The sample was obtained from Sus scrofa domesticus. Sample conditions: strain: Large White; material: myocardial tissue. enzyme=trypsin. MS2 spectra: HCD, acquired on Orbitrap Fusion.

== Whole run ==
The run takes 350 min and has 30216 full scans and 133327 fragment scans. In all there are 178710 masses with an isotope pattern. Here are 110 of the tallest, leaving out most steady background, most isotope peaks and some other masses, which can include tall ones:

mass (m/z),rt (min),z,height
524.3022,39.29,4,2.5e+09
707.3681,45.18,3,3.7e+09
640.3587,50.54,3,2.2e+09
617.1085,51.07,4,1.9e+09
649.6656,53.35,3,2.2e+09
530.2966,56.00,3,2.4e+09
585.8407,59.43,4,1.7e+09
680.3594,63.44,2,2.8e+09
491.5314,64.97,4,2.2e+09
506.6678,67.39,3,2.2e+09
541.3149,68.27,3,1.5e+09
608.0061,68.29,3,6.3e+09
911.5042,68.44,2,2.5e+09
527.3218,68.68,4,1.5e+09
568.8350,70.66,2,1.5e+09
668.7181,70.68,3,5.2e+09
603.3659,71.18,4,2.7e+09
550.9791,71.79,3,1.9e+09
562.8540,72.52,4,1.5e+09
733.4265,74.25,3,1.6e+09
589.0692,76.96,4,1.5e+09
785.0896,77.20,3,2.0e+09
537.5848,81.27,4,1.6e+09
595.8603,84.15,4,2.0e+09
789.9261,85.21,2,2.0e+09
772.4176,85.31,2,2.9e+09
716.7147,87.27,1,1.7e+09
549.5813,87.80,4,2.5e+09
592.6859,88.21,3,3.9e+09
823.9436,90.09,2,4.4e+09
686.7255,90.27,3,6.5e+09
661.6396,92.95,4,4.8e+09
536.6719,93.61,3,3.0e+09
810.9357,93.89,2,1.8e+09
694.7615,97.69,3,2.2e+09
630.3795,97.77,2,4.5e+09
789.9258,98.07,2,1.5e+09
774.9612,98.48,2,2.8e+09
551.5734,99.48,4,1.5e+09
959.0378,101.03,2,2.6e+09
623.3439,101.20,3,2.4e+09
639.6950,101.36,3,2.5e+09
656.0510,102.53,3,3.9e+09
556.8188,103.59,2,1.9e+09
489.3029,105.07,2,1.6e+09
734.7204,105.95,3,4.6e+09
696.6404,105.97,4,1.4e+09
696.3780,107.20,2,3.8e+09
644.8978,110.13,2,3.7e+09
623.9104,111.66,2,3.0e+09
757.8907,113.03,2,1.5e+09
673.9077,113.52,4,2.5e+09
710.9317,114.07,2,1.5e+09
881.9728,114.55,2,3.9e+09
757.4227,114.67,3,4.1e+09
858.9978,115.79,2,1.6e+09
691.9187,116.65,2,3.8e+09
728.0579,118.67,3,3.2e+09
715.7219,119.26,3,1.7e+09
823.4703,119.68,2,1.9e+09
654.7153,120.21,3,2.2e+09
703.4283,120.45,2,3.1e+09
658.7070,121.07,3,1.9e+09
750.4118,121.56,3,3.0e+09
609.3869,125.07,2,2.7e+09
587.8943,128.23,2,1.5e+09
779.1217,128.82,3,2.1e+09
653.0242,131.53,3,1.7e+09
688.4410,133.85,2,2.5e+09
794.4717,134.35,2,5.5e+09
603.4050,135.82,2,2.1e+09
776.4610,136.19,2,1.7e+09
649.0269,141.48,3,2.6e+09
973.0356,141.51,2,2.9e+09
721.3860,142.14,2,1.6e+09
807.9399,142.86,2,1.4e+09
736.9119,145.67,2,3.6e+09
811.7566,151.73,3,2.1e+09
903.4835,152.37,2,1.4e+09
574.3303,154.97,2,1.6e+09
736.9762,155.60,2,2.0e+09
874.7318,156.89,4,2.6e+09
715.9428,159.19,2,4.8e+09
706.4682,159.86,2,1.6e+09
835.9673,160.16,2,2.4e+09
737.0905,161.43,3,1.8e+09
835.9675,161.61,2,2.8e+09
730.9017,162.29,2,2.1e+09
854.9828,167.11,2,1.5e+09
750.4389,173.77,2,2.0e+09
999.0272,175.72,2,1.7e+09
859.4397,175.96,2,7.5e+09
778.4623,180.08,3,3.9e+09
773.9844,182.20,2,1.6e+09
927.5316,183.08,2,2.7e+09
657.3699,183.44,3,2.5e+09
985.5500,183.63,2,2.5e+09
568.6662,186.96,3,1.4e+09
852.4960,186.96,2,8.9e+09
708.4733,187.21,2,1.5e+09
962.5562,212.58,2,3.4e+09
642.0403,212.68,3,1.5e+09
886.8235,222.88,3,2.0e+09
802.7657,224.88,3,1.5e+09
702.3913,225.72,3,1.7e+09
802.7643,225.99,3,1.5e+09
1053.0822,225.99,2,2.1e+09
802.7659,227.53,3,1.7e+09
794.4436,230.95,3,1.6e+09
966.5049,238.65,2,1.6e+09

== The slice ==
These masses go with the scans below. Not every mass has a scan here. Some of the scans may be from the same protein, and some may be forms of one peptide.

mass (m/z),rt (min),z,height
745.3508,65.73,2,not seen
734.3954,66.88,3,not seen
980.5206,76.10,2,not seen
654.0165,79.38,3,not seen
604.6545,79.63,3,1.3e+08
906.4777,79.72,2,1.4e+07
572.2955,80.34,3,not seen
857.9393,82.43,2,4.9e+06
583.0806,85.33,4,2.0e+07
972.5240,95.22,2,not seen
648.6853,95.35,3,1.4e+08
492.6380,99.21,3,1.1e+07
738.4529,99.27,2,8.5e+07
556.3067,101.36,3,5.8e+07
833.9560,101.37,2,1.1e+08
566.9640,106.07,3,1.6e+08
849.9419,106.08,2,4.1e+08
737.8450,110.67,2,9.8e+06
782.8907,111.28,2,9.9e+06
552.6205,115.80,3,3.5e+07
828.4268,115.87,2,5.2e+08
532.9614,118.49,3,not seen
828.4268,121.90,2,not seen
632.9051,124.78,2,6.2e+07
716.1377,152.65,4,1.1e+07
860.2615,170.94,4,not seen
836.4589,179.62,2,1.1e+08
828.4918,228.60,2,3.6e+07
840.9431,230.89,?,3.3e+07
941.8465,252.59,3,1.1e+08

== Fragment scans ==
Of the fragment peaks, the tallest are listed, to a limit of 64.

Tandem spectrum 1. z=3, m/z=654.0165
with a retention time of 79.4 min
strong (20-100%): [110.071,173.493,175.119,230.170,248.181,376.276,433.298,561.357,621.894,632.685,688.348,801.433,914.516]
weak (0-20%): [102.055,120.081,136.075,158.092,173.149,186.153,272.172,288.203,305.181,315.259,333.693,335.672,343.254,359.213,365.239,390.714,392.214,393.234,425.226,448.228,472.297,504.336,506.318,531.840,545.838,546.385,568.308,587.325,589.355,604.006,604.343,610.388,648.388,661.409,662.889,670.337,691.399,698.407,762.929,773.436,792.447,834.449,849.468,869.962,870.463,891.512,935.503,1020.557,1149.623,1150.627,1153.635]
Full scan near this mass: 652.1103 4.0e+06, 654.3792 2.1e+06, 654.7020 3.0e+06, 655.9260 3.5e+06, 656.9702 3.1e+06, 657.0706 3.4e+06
Assignment: [TMT6plex]-LK[TMT6plex]FNESFAEM[Oxidation]NR
How sure: fairly high
From: Cytochrome c oxidase subunit 4 (COX4I1, A0A5G2QPD2)
Fragment ions: 102.055 -> Imm-E, 120.081 -> Imm-F, 158.092 -> y(1)-NH3, 175.119 -> y(1), 230.170 -> intact tag, 315.259 -> a(1), 343.254 -> b(1), 545.838 -> b(5)²⁺, 589.355 -> b(6)²⁺, 632.685 -> prec-CH4SO³⁺, 662.889 -> b(7)²⁺, 698.407 -> b(8)²⁺, 762.929 -> b(9)²⁺

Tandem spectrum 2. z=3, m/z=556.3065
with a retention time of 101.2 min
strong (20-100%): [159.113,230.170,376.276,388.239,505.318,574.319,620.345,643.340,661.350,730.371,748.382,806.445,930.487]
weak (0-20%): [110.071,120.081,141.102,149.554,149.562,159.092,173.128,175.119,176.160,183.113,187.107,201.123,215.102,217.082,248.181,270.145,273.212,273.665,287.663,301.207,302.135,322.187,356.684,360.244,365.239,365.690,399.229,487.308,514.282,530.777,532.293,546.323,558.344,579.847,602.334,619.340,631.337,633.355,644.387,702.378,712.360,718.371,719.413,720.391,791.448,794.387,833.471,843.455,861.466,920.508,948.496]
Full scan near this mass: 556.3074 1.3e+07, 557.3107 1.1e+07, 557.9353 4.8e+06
Assignment: [TMT6plex]-ASWSSLSVDEK[TMT6plex]
How sure: high
From: a variant or close relative of Cytochrome c oxidase subunit 4 (COX4I1, A0A5G2QPD2)
Fragment ions: 159.092 -> Imm-W, 159.113 -> int SV-CO, 173.128 -> int SL-CO, 183.113 -> int SL-H2O, 187.107 -> int SV, 201.123 -> int SL, 215.102 -> int VD, 230.170 -> intact tag, 273.212 -> a(1), 301.207 -> b(1), 302.135 -> int SVD, 360.244 -> a(2), 376.276 -> y(1), 388.239 -> b(2), 487.308 -> y(2)-H2O, 505.318 -> y(2), 546.323 -> a(3), 574.319 -> b(3), 602.334 -> y(3)-H2O, 620.345 -> y(3), 631.337 -> y(9)-H2O²⁺, 633.355 -> a(4), 643.340 -> b(4)-H2O, 661.350 -> b(4), 719.413 -> y(4), 720.391 -> a(5), 730.371 -> b(5)-H2O, 748.382 -> b(5), 806.445 -> y(5), 833.471 -> a(6), 843.455 -> b(6)-H2O, 861.466 -> b(6), 920.508 -> a(7), 930.487 -> b(7)-H2O, 948.496 -> b(7)

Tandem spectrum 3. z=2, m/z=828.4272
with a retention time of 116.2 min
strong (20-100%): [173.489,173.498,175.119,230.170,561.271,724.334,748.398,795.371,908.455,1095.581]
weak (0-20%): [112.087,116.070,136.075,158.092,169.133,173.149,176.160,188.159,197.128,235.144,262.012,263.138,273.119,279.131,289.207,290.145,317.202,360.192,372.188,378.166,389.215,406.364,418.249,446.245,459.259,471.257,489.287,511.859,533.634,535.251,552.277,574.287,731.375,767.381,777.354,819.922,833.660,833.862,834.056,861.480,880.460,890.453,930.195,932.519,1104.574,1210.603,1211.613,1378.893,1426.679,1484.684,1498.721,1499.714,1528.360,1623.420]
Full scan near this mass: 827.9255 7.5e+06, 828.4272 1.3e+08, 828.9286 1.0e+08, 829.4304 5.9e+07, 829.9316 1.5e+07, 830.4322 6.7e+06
Assignment: [TMT6plex]-SEDYALPVYVDR
How sure: high
From: Cytochrome c oxidase subunit 4 (COX4I1, A0A5G2QPD2)
Fragment ions: 112.087 -> Imm-R-NH3, 136.075 -> Imm-Y, 158.092 -> y(1)-NH3, 169.133 -> int PV-CO, 175.119 -> y(1), 197.128 -> int PV, 230.170 -> intact tag, 235.144 -> int VY-CO, 263.138 -> int VY, 273.119 -> y(2)-NH3, 289.207 -> a(1), 290.145 -> y(2), 317.202 -> b(1), 360.192 -> int PVY, 372.188 -> y(3)-NH3, 378.166 -> int YVD, 389.215 -> y(3), 418.249 -> a(2), 446.245 -> b(2), 459.259 -> int PVYV, 535.251 -> y(4)-NH3, 552.277 -> y(4), 561.271 -> b(3), 574.287 -> int PVYVD, 724.334 -> b(4), 731.375 -> y(6)-NH3, 748.398 -> y(6), 767.381 -> a(5), 777.354 -> b(5)-H2O, 795.371 -> b(5), 861.480 -> y(7), 880.460 -> a(6), 890.453 -> b(6)-H2O, 908.455 -> b(6), 932.519 -> y(8), 1095.581 -> y(9), 1104.574 -> b(8), 1210.603 -> y(10), 1211.613 -> y(10) isotope

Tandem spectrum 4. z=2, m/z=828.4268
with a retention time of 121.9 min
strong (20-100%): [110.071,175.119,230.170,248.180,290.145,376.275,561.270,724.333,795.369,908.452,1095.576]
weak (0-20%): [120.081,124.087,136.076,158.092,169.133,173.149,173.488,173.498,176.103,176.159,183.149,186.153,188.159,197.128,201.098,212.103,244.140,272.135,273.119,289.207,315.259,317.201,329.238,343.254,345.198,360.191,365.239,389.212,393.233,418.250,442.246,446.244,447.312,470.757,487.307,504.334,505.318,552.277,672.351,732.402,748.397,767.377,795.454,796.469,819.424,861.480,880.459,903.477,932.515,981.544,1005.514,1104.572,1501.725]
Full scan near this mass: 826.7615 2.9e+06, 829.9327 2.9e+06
Same precursor as scan 3, but 6 min later. Shared peaks include scan 3's y(1), y(2), y(3), y(4), y(6), y(7), y(8) and y(9).
Assignment: [TMT6plex]-SEDYALPVYVDR
How sure: high
From: Cytochrome c oxidase subunit 4 (COX4I1, A0A5G2QPD2)
Fragment ions: 136.076 -> Imm-Y, 158.092 -> y(1)-NH3, 169.133 -> int PV-CO, 175.119 -> y(1), 197.128 -> int PV, 230.170 -> intact tag, 272.135 -> y(2)-H2O, 273.119 -> y(2)-NH3, 289.207 -> a(1), 290.145 -> y(2), 317.201 -> b(1), 360.191 -> int PVY, 389.212 -> y(3), 418.250 -> a(2), 446.244 -> b(2), 552.277 -> y(4), 561.270 -> b(3), 724.333 -> b(4), 748.397 -> y(6), 767.377 -> a(5), 795.369 -> b(5), 819.424 -> prec-H2O²⁺, 861.480 -> y(7), 880.459 -> a(6), 908.452 -> b(6), 932.515 -> y(8), 1005.514 -> b(7), 1095.576 -> y(9), 1104.572 -> b(8)

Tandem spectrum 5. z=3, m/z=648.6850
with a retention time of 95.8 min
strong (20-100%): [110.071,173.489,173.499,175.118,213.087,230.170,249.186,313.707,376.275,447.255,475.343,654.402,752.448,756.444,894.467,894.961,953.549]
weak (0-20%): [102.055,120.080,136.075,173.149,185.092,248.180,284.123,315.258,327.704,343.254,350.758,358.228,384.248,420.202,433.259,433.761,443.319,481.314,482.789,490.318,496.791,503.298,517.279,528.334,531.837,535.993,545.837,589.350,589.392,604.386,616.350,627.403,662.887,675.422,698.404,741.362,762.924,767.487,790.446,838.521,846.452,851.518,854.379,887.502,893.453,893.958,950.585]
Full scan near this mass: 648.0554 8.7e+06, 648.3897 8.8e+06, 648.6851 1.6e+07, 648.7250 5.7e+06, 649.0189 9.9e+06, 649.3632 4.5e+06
Compared with scan 1, the neutral mass is about 15.99 Da lighter. Shared peaks include scan 1's b(1), b(5)²⁺, b(6)²⁺, b(7)²⁺, b(8)²⁺, b(9)²⁺ and y(1).
Assignment: [TMT6plex]-LK[TMT6plex]FNESFAEMNR
How sure: fairly high
From: Cytochrome c oxidase subunit 4 (COX4I1, A0A5G2QPD2)
Fragment ions: 102.055 -> Imm-E, 120.080 -> Imm-F, 175.118 -> y(1), 230.170 -> intact tag, 315.258 -> a(1), 343.254 -> b(1), 350.758 -> b(2)²⁺, 420.202 -> y(3), 481.314 -> b(4)²⁺, 545.837 -> b(5)²⁺, 589.350 -> b(6)²⁺, 662.887 -> b(7)²⁺, 698.404 -> b(8)²⁺, 762.924 -> b(9)²⁺, 854.379 -> y(7)
Likely interfering peptide: [TMT6plex]-QIGVEHVVVYVNK[TMT6plex] [z=3] - 376.275 -> y(1), 490.318 -> y(2), 528.334 -> b(3), 627.403 -> b(4), 752.448 -> y(4), 756.444 -> b(5), 851.518 -> y(5), 950.585 -> y(6)

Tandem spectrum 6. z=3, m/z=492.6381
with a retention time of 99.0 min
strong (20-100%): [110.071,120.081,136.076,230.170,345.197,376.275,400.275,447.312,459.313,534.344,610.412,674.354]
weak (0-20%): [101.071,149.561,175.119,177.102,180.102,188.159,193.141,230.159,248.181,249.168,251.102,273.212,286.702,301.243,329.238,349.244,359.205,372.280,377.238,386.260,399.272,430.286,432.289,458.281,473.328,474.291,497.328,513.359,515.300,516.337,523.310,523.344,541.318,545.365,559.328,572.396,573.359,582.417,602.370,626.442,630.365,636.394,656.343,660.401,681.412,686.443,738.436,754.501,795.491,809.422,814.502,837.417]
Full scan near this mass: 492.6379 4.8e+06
Assignment: [TMT6plex]-VAPIQGFSAK[TMT6plex]
How sure: high
From: Cytochrome c oxidase subunit 4 (COX4I1, A0A5G2QPD2)
Fragment ions: 101.071 -> Imm-Q, 120.081 -> Imm-F, 230.170 -> intact tag, 301.243 -> a(1), 329.238 -> b(1), 372.280 -> a(2), 376.275 -> y(1), 400.275 -> b(2), 430.286 -> y(2)-NH3, 447.312 -> y(2), 497.328 -> b(3), 516.337 -> y(3)-H2O, 534.344 -> y(3), 582.417 -> a(4), 610.412 -> b(4), 681.412 -> y(4), 738.436 -> y(5), 795.491 -> b(6)

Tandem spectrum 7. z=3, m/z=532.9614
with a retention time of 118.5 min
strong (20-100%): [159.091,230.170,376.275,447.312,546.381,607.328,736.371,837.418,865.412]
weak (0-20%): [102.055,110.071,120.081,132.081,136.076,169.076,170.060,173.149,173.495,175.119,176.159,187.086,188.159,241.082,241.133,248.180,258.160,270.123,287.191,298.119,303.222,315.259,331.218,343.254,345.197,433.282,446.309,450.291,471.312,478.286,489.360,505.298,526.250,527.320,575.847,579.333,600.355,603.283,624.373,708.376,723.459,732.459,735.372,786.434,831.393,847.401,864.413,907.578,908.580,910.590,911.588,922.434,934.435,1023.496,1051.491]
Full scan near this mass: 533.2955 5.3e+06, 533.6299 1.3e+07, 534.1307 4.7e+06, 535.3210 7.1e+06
Assignment: [TMT6plex]-TFEEEWVAK[TMT6plex]
How sure: high
From: Cytochrome c oxidase subunit 4 (COX4I1, A0A5G2QPD2)
Fragment ions: 102.055 -> Imm-E, 120.081 -> Imm-F, 159.091 -> Imm-W, 230.170 -> intact tag, 303.222 -> a(1), 331.218 -> b(1), 376.275 -> y(1), 447.312 -> y(2), 450.291 -> a(2), 478.286 -> b(2), 546.381 -> y(3), 579.333 -> a(3), 607.328 -> b(3), 708.376 -> a(4), 732.459 -> y(4), 736.371 -> b(4), 837.418 -> a(5), 847.401 -> b(5)-H2O, 865.412 -> b(5), 1023.496 -> a(6), 1051.491 -> b(6)

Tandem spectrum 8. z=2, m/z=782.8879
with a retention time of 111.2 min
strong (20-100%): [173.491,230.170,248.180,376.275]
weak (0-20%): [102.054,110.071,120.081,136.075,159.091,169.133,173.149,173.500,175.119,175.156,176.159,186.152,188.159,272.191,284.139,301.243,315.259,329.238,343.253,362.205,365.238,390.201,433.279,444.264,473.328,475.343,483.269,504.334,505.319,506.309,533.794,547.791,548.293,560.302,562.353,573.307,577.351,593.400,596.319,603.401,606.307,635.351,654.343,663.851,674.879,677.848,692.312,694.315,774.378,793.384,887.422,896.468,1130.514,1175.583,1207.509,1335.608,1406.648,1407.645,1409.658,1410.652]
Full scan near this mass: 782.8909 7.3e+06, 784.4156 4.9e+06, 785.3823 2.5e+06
Assignment: [TMT6plex]-C[Carbamidomethyl]PWQEEAFIR
How sure: fairly high
From: adenylate cyclase (ADCY6, A0A8D0PCE4)
Fragment ions: 102.054 -> Imm-E, 120.081 -> Imm-F, 159.091 -> Imm-W, 175.119 -> y(1), 230.170 -> intact tag, 362.205 -> a(1), 390.201 -> b(1), 506.309 -> y(4), 635.351 -> y(5), 774.378 -> prec-NH3²⁺, 1130.514 -> b(7), 1175.583 -> y(9)

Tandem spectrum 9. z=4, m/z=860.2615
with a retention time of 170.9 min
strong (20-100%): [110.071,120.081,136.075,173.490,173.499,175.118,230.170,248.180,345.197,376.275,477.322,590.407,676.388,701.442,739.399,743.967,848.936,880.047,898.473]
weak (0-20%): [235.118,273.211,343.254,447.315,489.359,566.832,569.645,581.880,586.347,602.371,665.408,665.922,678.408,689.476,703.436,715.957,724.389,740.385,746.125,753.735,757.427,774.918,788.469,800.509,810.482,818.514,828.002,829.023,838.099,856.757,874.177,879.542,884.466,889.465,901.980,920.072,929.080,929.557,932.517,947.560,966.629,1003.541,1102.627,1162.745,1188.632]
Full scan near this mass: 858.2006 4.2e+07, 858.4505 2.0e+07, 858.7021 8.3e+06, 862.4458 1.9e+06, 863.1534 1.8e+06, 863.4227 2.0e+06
Assignment: [TMT6plex]-LVSRPALPVPAVGIGTVHLQQQEEVLTK[TMT6plex]
How sure: high
From: 2-oxoadipate dehydrogenase complex component E1 (A0A480JYU0)
Fragment ions: 110.071 -> Imm-H, 230.170 -> intact tag, 343.254 -> b(1), 376.275 -> y(1), 477.322 -> y(2), 581.880 -> b(9)²⁺, 590.407 -> y(3), 665.408 -> b(18)³⁺, 665.922 -> b(11)²⁺, 689.476 -> y(4), 743.967 -> b(13)²⁺, 788.469 -> b(21)³⁺, 800.509 -> b(14)²⁺, 818.514 -> y(5), 829.023 -> b(15)²⁺, 874.177 -> b(23)³⁺, 879.542 -> b(16)²⁺, 880.047 -> b(16)²⁺ isotope, 920.072 -> b(17)-H2O²⁺, 929.080 -> b(17)²⁺, 929.557 -> y(6)-H2O, 947.560 -> y(6), 966.629 -> b(7), 1162.745 -> b(9)

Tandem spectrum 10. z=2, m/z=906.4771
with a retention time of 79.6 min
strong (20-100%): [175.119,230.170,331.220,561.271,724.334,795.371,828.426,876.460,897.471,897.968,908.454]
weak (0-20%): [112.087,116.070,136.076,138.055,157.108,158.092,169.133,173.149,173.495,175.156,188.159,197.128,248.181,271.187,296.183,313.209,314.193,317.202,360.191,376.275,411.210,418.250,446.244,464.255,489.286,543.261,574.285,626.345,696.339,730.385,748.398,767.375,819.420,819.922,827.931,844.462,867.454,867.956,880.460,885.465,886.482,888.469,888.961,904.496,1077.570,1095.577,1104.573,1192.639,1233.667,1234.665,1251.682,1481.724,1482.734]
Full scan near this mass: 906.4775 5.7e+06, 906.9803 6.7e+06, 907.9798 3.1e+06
Against scan 3, the neutral mass is about 156.10 Da heavier. The peaks in common include scan 3's b(1), b(2), b(3), b(4), b(5), b(6), b(8) and y(1). Moved by the same mass: that scan's y(6) to 904.496 (y(7) here), y(9) to 1251.682 (y(10) here).
Assignment: [TMT6plex]-SEDYALPVYVDRR
How sure: high
From: Cytochrome c oxidase subunit 4 (COX4I1, A0A5G2QPD2)
Fragment ions: 112.087 -> Imm-R-NH3, 136.076 -> Imm-Y, 157.108 -> y(1)-H2O, 158.092 -> y(1)-NH3, 169.133 -> int PV-CO, 175.119 -> y(1), 197.128 -> int PV, 230.170 -> intact tag, 313.209 -> y(2)-H2O, 314.193 -> y(2)-NH3, 317.202 -> b(1), 331.220 -> y(2), 360.191 -> int PVY, 418.250 -> a(2), 446.244 -> b(2), 543.261 -> b(3)-H2O, 561.271 -> b(3), 574.285 -> int PVYVD, 626.345 -> y(10)²⁺, 696.339 -> a(4), 724.334 -> b(4), 730.385 -> int PVYVDR, 767.375 -> a(5), 795.371 -> b(5), 819.420 -> b(12)²⁺, 819.922 -> b(12)²⁺ isotope, 880.460 -> a(6), 886.482 -> y(7)-H2O, 897.471 -> prec-H2O²⁺, 897.968 -> prec-NH3²⁺, 904.496 -> y(7), 908.454 -> b(6), 1104.573 -> b(8), 1233.667 -> y(10)-H2O, 1234.665 -> y(10)-NH3, 1251.682 -> y(10), 1481.724 -> b(11), 1482.734 -> b(11) isotope

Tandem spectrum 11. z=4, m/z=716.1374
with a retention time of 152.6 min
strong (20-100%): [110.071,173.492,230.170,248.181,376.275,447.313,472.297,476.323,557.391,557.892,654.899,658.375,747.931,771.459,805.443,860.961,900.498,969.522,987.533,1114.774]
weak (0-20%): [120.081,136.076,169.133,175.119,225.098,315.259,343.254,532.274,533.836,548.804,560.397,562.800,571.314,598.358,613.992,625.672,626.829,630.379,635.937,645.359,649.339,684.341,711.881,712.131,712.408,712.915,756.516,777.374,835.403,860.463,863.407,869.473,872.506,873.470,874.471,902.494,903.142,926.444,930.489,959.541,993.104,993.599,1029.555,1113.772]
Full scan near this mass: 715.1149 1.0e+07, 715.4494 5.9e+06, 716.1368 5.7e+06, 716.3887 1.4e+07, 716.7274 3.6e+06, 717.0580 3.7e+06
Assignment: [TMT6plex]-IEWLESHQDADIEDFK[TMT6plex]AK[TMT6plex]
How sure: high
From: Endoplasmic reticulum chaperone BIP (A0A4X1UFV5)
Fragment ions: 110.071 -> Imm-H, 120.081 -> Imm-F, 225.098 -> int SH, 230.170 -> intact tag, 315.259 -> a(1), 343.254 -> b(1), 376.275 -> y(1), 447.313 -> y(2), 472.297 -> b(2), 476.323 -> y(4)²⁺, 533.836 -> y(5)²⁺, 562.800 -> b(7)²⁺, 598.358 -> y(6)²⁺, 625.672 -> y(12)³⁺, 626.829 -> b(8)²⁺, 630.379 -> a(3), 654.899 -> y(7)²⁺, 658.375 -> b(3), 684.341 -> b(9)²⁺, 711.881 -> prec-NH3⁴⁺, 712.131 -> prec-NH3⁴⁺ isotope, 712.408 -> y(8)²⁺, 712.915 -> y(8)²⁺ isotope, 747.931 -> y(9)²⁺, 771.459 -> b(4), 777.374 -> b(11)²⁺, 805.443 -> y(10)²⁺, 860.463 -> y(11)-H2O²⁺, 860.961 -> y(11)-NH3²⁺, 869.473 -> y(11)²⁺, 872.506 -> a(5), 900.498 -> b(5), 959.541 -> a(6), 969.522 -> b(6)-H2O, 987.533 -> b(6)

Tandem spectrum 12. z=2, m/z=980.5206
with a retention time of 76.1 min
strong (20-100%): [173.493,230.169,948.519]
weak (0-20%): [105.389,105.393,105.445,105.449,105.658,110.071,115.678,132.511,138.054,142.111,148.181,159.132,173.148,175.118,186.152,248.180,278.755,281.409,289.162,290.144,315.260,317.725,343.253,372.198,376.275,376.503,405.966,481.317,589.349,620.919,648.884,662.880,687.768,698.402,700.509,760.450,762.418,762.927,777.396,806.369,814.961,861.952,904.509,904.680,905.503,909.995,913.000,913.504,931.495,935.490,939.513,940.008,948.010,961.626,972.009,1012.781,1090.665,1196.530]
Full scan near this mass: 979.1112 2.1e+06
The same neutral mass as scan 1, at another charge, but 3 min earlier. Shared peaks include scan 1's b(1), b(6)²⁺, b(7)²⁺, b(8)²⁺, b(9)²⁺ and y(1).
Assignment: [TMT6plex]-LK[TMT6plex]FNESFAEM[Oxidation]NR
How sure: fairly high
From: Cytochrome c oxidase subunit 4 (COX4I1, A0A5G2QPD2)
Fragment ions: 175.118 -> y(1), 230.169 -> intact tag, 289.162 -> y(2), 315.260 -> a(1), 343.253 -> b(1), 372.198 -> y(3)-CH4SO, 589.349 -> b(6)²⁺, 662.880 -> b(7)²⁺, 698.402 -> b(8)²⁺, 700.509 -> b(2), 762.927 -> b(9)²⁺, 948.519 -> prec-CH4SO²⁺, 961.626 -> b(4), 972.009 -> prec-NH3²⁺, 1090.665 -> b(5), 1196.530 -> y(10)-CH4SO

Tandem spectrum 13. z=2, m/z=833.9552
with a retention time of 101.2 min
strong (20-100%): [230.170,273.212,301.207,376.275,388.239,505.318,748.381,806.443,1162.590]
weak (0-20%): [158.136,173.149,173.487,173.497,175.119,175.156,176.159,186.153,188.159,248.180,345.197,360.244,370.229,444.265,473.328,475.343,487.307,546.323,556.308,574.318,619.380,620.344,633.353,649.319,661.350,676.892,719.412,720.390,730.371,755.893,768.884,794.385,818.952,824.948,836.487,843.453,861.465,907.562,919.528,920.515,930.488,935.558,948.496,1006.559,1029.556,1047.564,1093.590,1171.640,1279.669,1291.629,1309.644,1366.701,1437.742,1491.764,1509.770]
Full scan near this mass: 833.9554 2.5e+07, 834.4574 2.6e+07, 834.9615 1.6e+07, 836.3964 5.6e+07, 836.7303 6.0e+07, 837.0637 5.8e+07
The same neutral mass as scan 2, in a different charge state and at about the same time. The peaks in common include scan 2's b(5), b(6), b(7), y(1), y(2), y(3), y(4) and y(5).
Assignment: [TMT6plex]-ASWSSLSVDEK[TMT6plex]
How sure: high
From: a variant or close relative of Cytochrome c oxidase subunit 4 (COX4I1, A0A5G2QPD2)
Fragment ions: 230.170 -> intact tag, 273.212 -> a(1), 301.207 -> b(1), 360.244 -> a(2), 370.229 -> b(2)-H2O, 376.275 -> y(1), 388.239 -> b(2), 487.307 -> y(2)-H2O, 505.318 -> y(2), 546.323 -> a(3), 556.308 -> b(3)-H2O, 574.318 -> b(3), 620.344 -> y(3), 633.353 -> a(4), 661.350 -> b(4), 719.412 -> y(4), 720.390 -> a(5), 730.371 -> b(5)-H2O, 748.381 -> b(5), 806.443 -> y(5), 824.948 -> prec-H2O²⁺, 843.453 -> b(6)-H2O, 861.465 -> b(6), 919.528 -> y(6), 930.488 -> b(7)-H2O, 948.496 -> b(7), 1006.559 -> y(7), 1029.556 -> b(8)-H2O, 1047.564 -> b(8), 1093.590 -> y(8), 1162.590 -> b(9), 1279.669 -> y(9), 1291.629 -> b(10), 1366.701 -> y(10)

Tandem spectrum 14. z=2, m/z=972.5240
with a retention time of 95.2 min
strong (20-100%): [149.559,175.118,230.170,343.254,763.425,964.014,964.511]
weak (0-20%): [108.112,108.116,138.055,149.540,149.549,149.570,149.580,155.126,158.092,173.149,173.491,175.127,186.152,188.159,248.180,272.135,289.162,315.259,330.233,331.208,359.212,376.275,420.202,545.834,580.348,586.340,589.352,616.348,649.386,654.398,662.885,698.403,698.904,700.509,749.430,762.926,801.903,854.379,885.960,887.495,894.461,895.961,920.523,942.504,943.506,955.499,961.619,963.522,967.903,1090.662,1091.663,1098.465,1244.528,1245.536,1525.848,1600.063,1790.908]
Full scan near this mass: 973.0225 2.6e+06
Same neutral mass as scan 5, at another charge. The peaks in common include that scan's b(1), b(6)²⁺, b(7)²⁺, b(8)²⁺, b(9)²⁺, y(1), y(3) and y(7).
Assignment: [TMT6plex]-LK[TMT6plex]FNESFAEMNR
How sure: high
From: Cytochrome c oxidase subunit 4 (COX4I1, A0A5G2QPD2)
Fragment ions: 158.092 -> y(1)-NH3, 175.118 -> y(1), 230.170 -> intact tag, 272.135 -> y(2)-NH3, 289.162 -> y(2), 315.259 -> a(1), 343.254 -> b(1), 420.202 -> y(3), 580.348 -> b(6)-H2O²⁺, 589.352 -> b(6)²⁺, 662.885 -> b(7)²⁺, 698.403 -> b(8)²⁺, 698.904 -> b(8)²⁺ isotope, 700.509 -> b(2), 762.926 -> b(9)²⁺, 854.379 -> y(7), 961.619 -> b(4), 963.522 -> prec-H2O²⁺, 964.014 -> prec-NH3²⁺, 964.511 -> prec-NH3²⁺ isotope, 1090.662 -> b(5), 1091.663 -> b(5) isotope, 1244.528 -> y(10), 1245.536 -> y(10) isotope

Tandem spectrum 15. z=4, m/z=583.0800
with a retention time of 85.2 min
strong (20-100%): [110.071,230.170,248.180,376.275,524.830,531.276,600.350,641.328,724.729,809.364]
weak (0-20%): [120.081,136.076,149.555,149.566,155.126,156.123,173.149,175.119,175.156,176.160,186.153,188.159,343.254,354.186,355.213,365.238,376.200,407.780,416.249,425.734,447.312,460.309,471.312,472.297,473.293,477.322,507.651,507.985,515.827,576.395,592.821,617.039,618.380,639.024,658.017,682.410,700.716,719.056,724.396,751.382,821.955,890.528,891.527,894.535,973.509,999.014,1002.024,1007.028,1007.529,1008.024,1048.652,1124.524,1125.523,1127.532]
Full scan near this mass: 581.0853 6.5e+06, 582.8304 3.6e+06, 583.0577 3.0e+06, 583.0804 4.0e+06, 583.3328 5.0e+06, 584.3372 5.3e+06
Assignment: [TMT6plex]-WDYDK[TMT6plex]N[Deamidated]EWK[TMT6plex]K[TMT6plex]
How sure: high
From: Cytochrome c oxidase subunit 4 (COX4I1, A0A5G2QPD2)
Fragment ions: 136.076 -> Imm-Y, 230.170 -> intact tag, 376.275 -> y(1), 416.249 -> b(1), 460.309 -> y(3)²⁺, 507.651 -> y(6)³⁺, 507.985 -> y(6)³⁺ isotope, 515.827 -> y(4)-H2O²⁺, 524.830 -> y(4)²⁺, 531.276 -> b(2), 600.350 -> y(8)³⁺, 641.328 -> b(6)²⁺, 751.382 -> int DYDK[TMT6plex], 809.364 -> b(4), 1048.652 -> y(4)

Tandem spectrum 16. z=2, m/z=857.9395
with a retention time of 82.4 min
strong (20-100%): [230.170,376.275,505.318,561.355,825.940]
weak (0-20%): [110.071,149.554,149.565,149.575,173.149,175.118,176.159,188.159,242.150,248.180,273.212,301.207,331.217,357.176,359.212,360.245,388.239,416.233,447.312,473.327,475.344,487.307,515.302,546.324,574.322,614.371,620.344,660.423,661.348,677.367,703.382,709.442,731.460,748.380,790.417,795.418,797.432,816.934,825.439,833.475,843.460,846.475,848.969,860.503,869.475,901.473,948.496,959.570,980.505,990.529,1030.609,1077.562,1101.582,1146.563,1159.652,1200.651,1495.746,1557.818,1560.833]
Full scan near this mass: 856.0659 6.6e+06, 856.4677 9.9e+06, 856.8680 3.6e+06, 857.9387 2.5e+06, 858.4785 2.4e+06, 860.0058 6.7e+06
Assignment: [TMT6plex]-ASWSSLSM[Oxidation]DEK[TMT6plex]
How sure: high
From: Cytochrome c oxidase subunit 4 (COX4I1, A0A5G2QPD2)
Fragment ions: 230.170 -> intact tag, 273.212 -> a(1), 301.207 -> b(1), 360.245 -> a(2), 376.275 -> y(1), 388.239 -> b(2), 487.307 -> y(2)-H2O, 505.318 -> y(2), 546.324 -> a(3), 574.322 -> b(3), 620.344 -> y(3), 661.348 -> b(4), 703.382 -> y(4)-CH4SO, 748.380 -> b(5), 790.417 -> y(5)-CH4SO, 825.940 -> prec-CH4SO²⁺, 843.460 -> b(6)-H2O, 948.496 -> b(7), 990.529 -> y(7)-CH4SO, 1077.562 -> y(8)-CH4SO, 1146.563 -> b(9)-CH4SO

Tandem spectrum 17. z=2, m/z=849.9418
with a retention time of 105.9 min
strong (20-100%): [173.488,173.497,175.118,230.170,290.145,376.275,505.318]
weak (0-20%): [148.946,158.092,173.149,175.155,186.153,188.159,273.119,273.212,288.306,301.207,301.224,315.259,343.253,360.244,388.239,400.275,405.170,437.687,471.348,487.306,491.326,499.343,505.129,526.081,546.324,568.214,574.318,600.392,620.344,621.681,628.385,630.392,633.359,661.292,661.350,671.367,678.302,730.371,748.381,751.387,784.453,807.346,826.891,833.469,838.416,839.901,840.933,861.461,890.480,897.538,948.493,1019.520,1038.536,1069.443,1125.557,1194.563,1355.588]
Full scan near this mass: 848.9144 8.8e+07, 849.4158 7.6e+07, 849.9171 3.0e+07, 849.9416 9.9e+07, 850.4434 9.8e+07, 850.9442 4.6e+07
Relative to scan 16, this peptide measures about 16.00 Da lighter. Recurring here: that scan's b(2), b(3), b(4), b(5), b(7), y(1), y(2) and y(3).
Assignment: [TMT6plex]-ASWSSLSMDEK[TMT6plex]
How sure: high
From: Cytochrome c oxidase subunit 4 (COX4I1, A0A5G2QPD2)
Fragment ions: 230.170 -> intact tag, 273.212 -> a(1), 301.207 -> b(1), 360.244 -> a(2), 376.275 -> y(1), 388.239 -> b(2), 487.306 -> y(2)-H2O, 505.318 -> y(2), 546.324 -> a(3), 574.318 -> b(3), 620.344 -> y(3), 633.359 -> a(4), 661.350 -> b(4), 730.371 -> b(5)-H2O, 748.381 -> b(5), 751.387 -> y(4), 833.469 -> a(6), 838.416 -> y(5), 840.933 -> prec-H2O²⁺, 861.461 -> b(6), 948.493 -> b(7), 1038.536 -> y(7), 1125.557 -> y(8), 1194.563 -> b(9)

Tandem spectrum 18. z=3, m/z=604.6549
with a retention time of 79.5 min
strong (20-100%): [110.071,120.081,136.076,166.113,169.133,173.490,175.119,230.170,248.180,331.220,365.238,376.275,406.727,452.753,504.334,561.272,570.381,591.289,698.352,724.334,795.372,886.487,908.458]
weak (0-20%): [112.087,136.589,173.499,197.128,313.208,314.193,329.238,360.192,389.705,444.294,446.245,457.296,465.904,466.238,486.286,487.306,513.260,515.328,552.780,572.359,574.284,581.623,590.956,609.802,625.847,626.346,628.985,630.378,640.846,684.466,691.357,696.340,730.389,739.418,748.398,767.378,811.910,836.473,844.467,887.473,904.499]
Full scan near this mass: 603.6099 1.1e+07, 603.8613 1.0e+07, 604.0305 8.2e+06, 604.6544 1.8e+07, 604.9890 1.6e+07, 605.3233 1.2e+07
The same neutral mass as scan 10, at another charge and at about the same time. The peaks in common include that scan's b(3), b(4), b(5), b(6), y(1), y(2), y(7) and y(10)²⁺.
Assignment: [TMT6plex]-SEDYALPVYVDRR
How sure: high
From: Cytochrome c oxidase subunit 4 (COX4I1, A0A5G2QPD2)
Fragment ions: 112.087 -> Imm-R-NH3, 136.076 -> Imm-Y, 166.113 -> y(2)²⁺, 175.119 -> y(1), 230.170 -> intact tag, 313.208 -> y(2)-H2O, 314.193 -> y(2)-NH3, 331.220 -> y(2), 360.192 -> int PVY, 446.245 -> b(2), 452.753 -> y(7)²⁺, 561.272 -> b(3), 574.284 -> int PVYVD, 626.346 -> y(10)²⁺, 691.357 -> y(5)-NH3, 696.340 -> a(4), 724.334 -> b(4), 730.389 -> int PVYVDR, 767.378 -> a(5), 795.372 -> b(5), 886.487 -> y(7)-H2O, 887.473 -> y(7)-NH3, 904.499 -> y(7), 908.458 -> b(6)

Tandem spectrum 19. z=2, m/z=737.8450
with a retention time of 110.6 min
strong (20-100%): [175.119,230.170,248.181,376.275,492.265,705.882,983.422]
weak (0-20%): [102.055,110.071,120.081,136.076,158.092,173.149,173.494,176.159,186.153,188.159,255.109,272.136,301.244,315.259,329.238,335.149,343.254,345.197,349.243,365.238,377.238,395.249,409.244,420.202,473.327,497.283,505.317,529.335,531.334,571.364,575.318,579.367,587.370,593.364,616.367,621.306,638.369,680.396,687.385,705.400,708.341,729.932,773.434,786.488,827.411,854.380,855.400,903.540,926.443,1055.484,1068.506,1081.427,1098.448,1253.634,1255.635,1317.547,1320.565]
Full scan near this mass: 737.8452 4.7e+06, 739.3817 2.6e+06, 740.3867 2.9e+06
Compared with scan 5, the neutral mass is about 469.36 Da lighter. Recurring here: scan 5's y(1), y(3) and y(7).
Assignment: [TMT6plex]-FN[Deamidated]ESFAEMNR
How sure: high
From: Cytochrome c oxidase subunit 4 (COX4I1, A0A5G2QPD2)
Fragment ions: 102.055 -> Imm-E, 120.081 -> Imm-F, 158.092 -> y(1)-NH3, 175.119 -> y(1), 230.170 -> intact tag, 272.136 -> y(2)-NH3, 349.243 -> a(1), 377.238 -> b(1), 420.202 -> y(3), 492.265 -> b(2), 621.306 -> b(3), 708.341 -> b(4), 827.411 -> a(5), 854.380 -> y(7), 855.400 -> b(5), 926.443 -> b(6), 983.422 -> y(8), 1055.484 -> b(7), 1081.427 -> y(9)-NH3, 1098.448 -> y(9)

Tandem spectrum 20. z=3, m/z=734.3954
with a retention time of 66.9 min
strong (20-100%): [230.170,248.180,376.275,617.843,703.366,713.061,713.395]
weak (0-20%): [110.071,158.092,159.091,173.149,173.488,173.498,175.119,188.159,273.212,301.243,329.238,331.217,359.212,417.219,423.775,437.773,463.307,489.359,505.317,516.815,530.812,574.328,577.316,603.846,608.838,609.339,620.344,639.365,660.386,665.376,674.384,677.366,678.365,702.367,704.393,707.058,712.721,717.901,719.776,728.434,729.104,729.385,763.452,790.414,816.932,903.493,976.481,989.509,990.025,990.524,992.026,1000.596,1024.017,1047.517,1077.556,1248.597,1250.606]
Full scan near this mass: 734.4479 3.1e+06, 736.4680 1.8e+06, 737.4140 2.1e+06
Relative to scan 16, the neutral mass is about 486.30 Da heavier. Shared peaks include scan 16's y(1), y(2) and y(3).
Assignment: [TMT6plex]-EK[TMT6plex]ASWSSLSM[Oxidation]DEK[TMT6plex]
How sure: high
From: Cytochrome c oxidase subunit 4 (COX4I1, A0A5G2QPD2)
Fragment ions: 159.091 -> Imm-W, 230.170 -> intact tag, 331.217 -> a(1), 359.212 -> b(1), 376.275 -> y(1), 437.773 -> b(4)²⁺, 505.317 -> y(2), 530.812 -> b(5)²⁺, 574.328 -> b(6)²⁺, 608.838 -> b(7)-H2O²⁺, 609.339 -> b(7)-H2O²⁺ isotope, 617.843 -> b(7)²⁺, 620.344 -> y(3), 665.376 -> b(8)-H2O²⁺, 674.384 -> b(8)²⁺, 713.061 -> prec-CH4SO³⁺, 713.395 -> prec-CH4SO³⁺ isotope, 717.901 -> b(9)²⁺, 790.414 -> y(5)-CH4SO, 903.493 -> y(6)-CH4SO, 990.524 -> y(7)-CH4SO, 1077.556 -> y(8)-CH4SO

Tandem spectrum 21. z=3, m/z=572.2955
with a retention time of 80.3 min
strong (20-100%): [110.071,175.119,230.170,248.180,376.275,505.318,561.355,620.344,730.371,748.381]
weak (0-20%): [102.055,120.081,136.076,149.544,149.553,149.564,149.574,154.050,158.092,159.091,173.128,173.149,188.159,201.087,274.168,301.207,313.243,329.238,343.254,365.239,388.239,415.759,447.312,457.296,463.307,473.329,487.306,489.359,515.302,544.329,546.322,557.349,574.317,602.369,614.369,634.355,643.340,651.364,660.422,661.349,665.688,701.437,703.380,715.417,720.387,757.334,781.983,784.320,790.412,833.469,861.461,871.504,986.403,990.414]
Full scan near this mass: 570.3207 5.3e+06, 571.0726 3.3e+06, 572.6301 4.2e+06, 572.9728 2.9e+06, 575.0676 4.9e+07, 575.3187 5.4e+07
Same neutral mass as scan 16, in a different charge state, but 2 min earlier. Shared peaks include scan 16's b(1), b(2), b(3), b(4), b(5), y(1), y(2) and y(3).
Assignment: [TMT6plex]-ASWSSLSM[Oxidation]DEK[TMT6plex]
How sure: high
From: Cytochrome c oxidase subunit 4 (COX4I1, A0A5G2QPD2)
Fragment ions: 102.055 -> Imm-E, 159.091 -> Imm-W, 230.170 -> intact tag, 301.207 -> b(1), 376.275 -> y(1), 388.239 -> b(2), 487.306 -> y(2)-H2O, 505.318 -> y(2), 546.322 -> a(3), 574.317 -> b(3), 620.344 -> y(3), 643.340 -> b(4)-H2O, 661.349 -> b(4), 703.380 -> y(4)-CH4SO, 720.387 -> a(5), 730.371 -> b(5)-H2O, 748.381 -> b(5), 790.412 -> y(5)-CH4SO, 833.469 -> a(6), 861.461 -> b(6)

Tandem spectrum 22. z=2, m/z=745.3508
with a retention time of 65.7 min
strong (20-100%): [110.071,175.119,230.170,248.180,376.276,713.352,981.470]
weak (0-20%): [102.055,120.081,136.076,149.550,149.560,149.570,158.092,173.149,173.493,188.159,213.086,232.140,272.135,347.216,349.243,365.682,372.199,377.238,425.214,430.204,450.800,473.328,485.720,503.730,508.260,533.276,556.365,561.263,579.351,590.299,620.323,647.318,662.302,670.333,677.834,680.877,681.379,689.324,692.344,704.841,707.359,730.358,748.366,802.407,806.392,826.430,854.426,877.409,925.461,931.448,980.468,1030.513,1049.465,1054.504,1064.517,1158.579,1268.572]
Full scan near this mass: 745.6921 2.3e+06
Assignment: [TMT6plex]-FNESFAEM[Oxidation]NR
How sure: fairly high
From: Cytochrome c oxidase subunit 4 (COX4I1, A0A5G2QPD2)
Fragment ions: 102.055 -> Imm-E, 120.081 -> Imm-F, 158.092 -> y(1)-NH3, 175.119 -> y(1), 230.170 -> intact tag, 272.135 -> y(2)-NH3, 349.243 -> a(1), 372.199 -> y(3)-CH4SO, 377.238 -> b(1), 620.323 -> b(3), 707.359 -> b(4), 713.352 -> prec-CH4SO²⁺, 826.430 -> a(5), 854.426 -> b(5), 925.461 -> b(6), 1049.465 -> y(9)-CH4SO, 1054.504 -> b(7)

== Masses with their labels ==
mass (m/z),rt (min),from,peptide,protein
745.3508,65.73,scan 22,[TMT6plex]-FNESFAEM[Oxidation]NR,COX4I1
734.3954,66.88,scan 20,[TMT6plex]-EK[TMT6plex]ASWSSLSM[Oxidation]DEK[TMT6plex],COX4I1
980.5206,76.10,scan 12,[TMT6plex]-LK[TMT6plex]FNESFAEM[Oxidation]NR,COX4I1
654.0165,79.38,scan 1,[TMT6plex]-LK[TMT6plex]FNESFAEM[Oxidation]NR,COX4I1
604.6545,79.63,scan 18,[TMT6plex]-SEDYALPVYVDRR,COX4I1
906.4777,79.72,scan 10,[TMT6plex]-SEDYALPVYVDRR,COX4I1
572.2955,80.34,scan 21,[TMT6plex]-ASWSSLSM[Oxidation]DEK[TMT6plex],COX4I1
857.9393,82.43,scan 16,[TMT6plex]-ASWSSLSM[Oxidation]DEK[TMT6plex],COX4I1
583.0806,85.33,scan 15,[TMT6plex]-WDYDK[TMT6plex]N[Deamidated]EWK[TMT6plex]K[TMT6plex],COX4I1
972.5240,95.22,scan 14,[TMT6plex]-LK[TMT6plex]FNESFAEMNR,COX4I1
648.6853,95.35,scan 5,[TMT6plex]-LK[TMT6plex]FNESFAEMNR,COX4I1
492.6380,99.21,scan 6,[TMT6plex]-VAPIQGFSAK[TMT6plex],COX4I1
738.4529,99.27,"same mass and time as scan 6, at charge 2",[TMT6plex]-VAPIQGFSAK[TMT6plex],COX4I1
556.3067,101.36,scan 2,[TMT6plex]-ASWSSLSVDEK[TMT6plex],a variant or close relative of COX4I1
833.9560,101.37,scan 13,[TMT6plex]-ASWSSLSVDEK[TMT6plex],a variant or close relative of COX4I1
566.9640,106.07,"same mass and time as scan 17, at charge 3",[TMT6plex]-ASWSSLSMDEK[TMT6plex],COX4I1
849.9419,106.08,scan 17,[TMT6plex]-ASWSSLSMDEK[TMT6plex],COX4I1
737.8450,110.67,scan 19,[TMT6plex]-FN[Deamidated]ESFAEMNR,COX4I1
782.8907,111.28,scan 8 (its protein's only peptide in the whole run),[TMT6plex]-C[Carbamidomethyl]PWQEEAFIR,ADCY6 (rests on one peptide)
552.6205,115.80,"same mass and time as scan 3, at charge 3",[TMT6plex]-SEDYALPVYVDR,COX4I1
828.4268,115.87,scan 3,[TMT6plex]-SEDYALPVYVDR,COX4I1
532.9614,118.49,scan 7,[TMT6plex]-TFEEEWVAK[TMT6plex],COX4I1
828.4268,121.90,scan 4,[TMT6plex]-SEDYALPVYVDR,COX4I1
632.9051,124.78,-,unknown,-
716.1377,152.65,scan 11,[TMT6plex]-IEWLESHQDADIEDFK[TMT6plex]AK[TMT6plex],Endoplasmic reticulum chaperone BIP (A0A4X1UFV5)
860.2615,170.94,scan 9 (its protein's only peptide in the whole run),[TMT6plex]-LVSRPALPVPAVGIGTVHLQQQEEVLTK[TMT6plex],2-oxoadipate dehydrogenase complex component E1 (A0A480JYU0) (rests on one peptide)
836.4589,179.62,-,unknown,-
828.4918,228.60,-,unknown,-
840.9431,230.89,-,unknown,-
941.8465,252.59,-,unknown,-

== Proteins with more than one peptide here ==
- Scans 1, 2, 3, 4, 5, 6, 7, 10, 12, 13, 14, 15, 16, 17, 18, 19, 20, 21 and 22: 10 peptides of Cytochrome c oxidase subunit 4 (COX4I1, A0A5G2QPD2) or of its close relatives.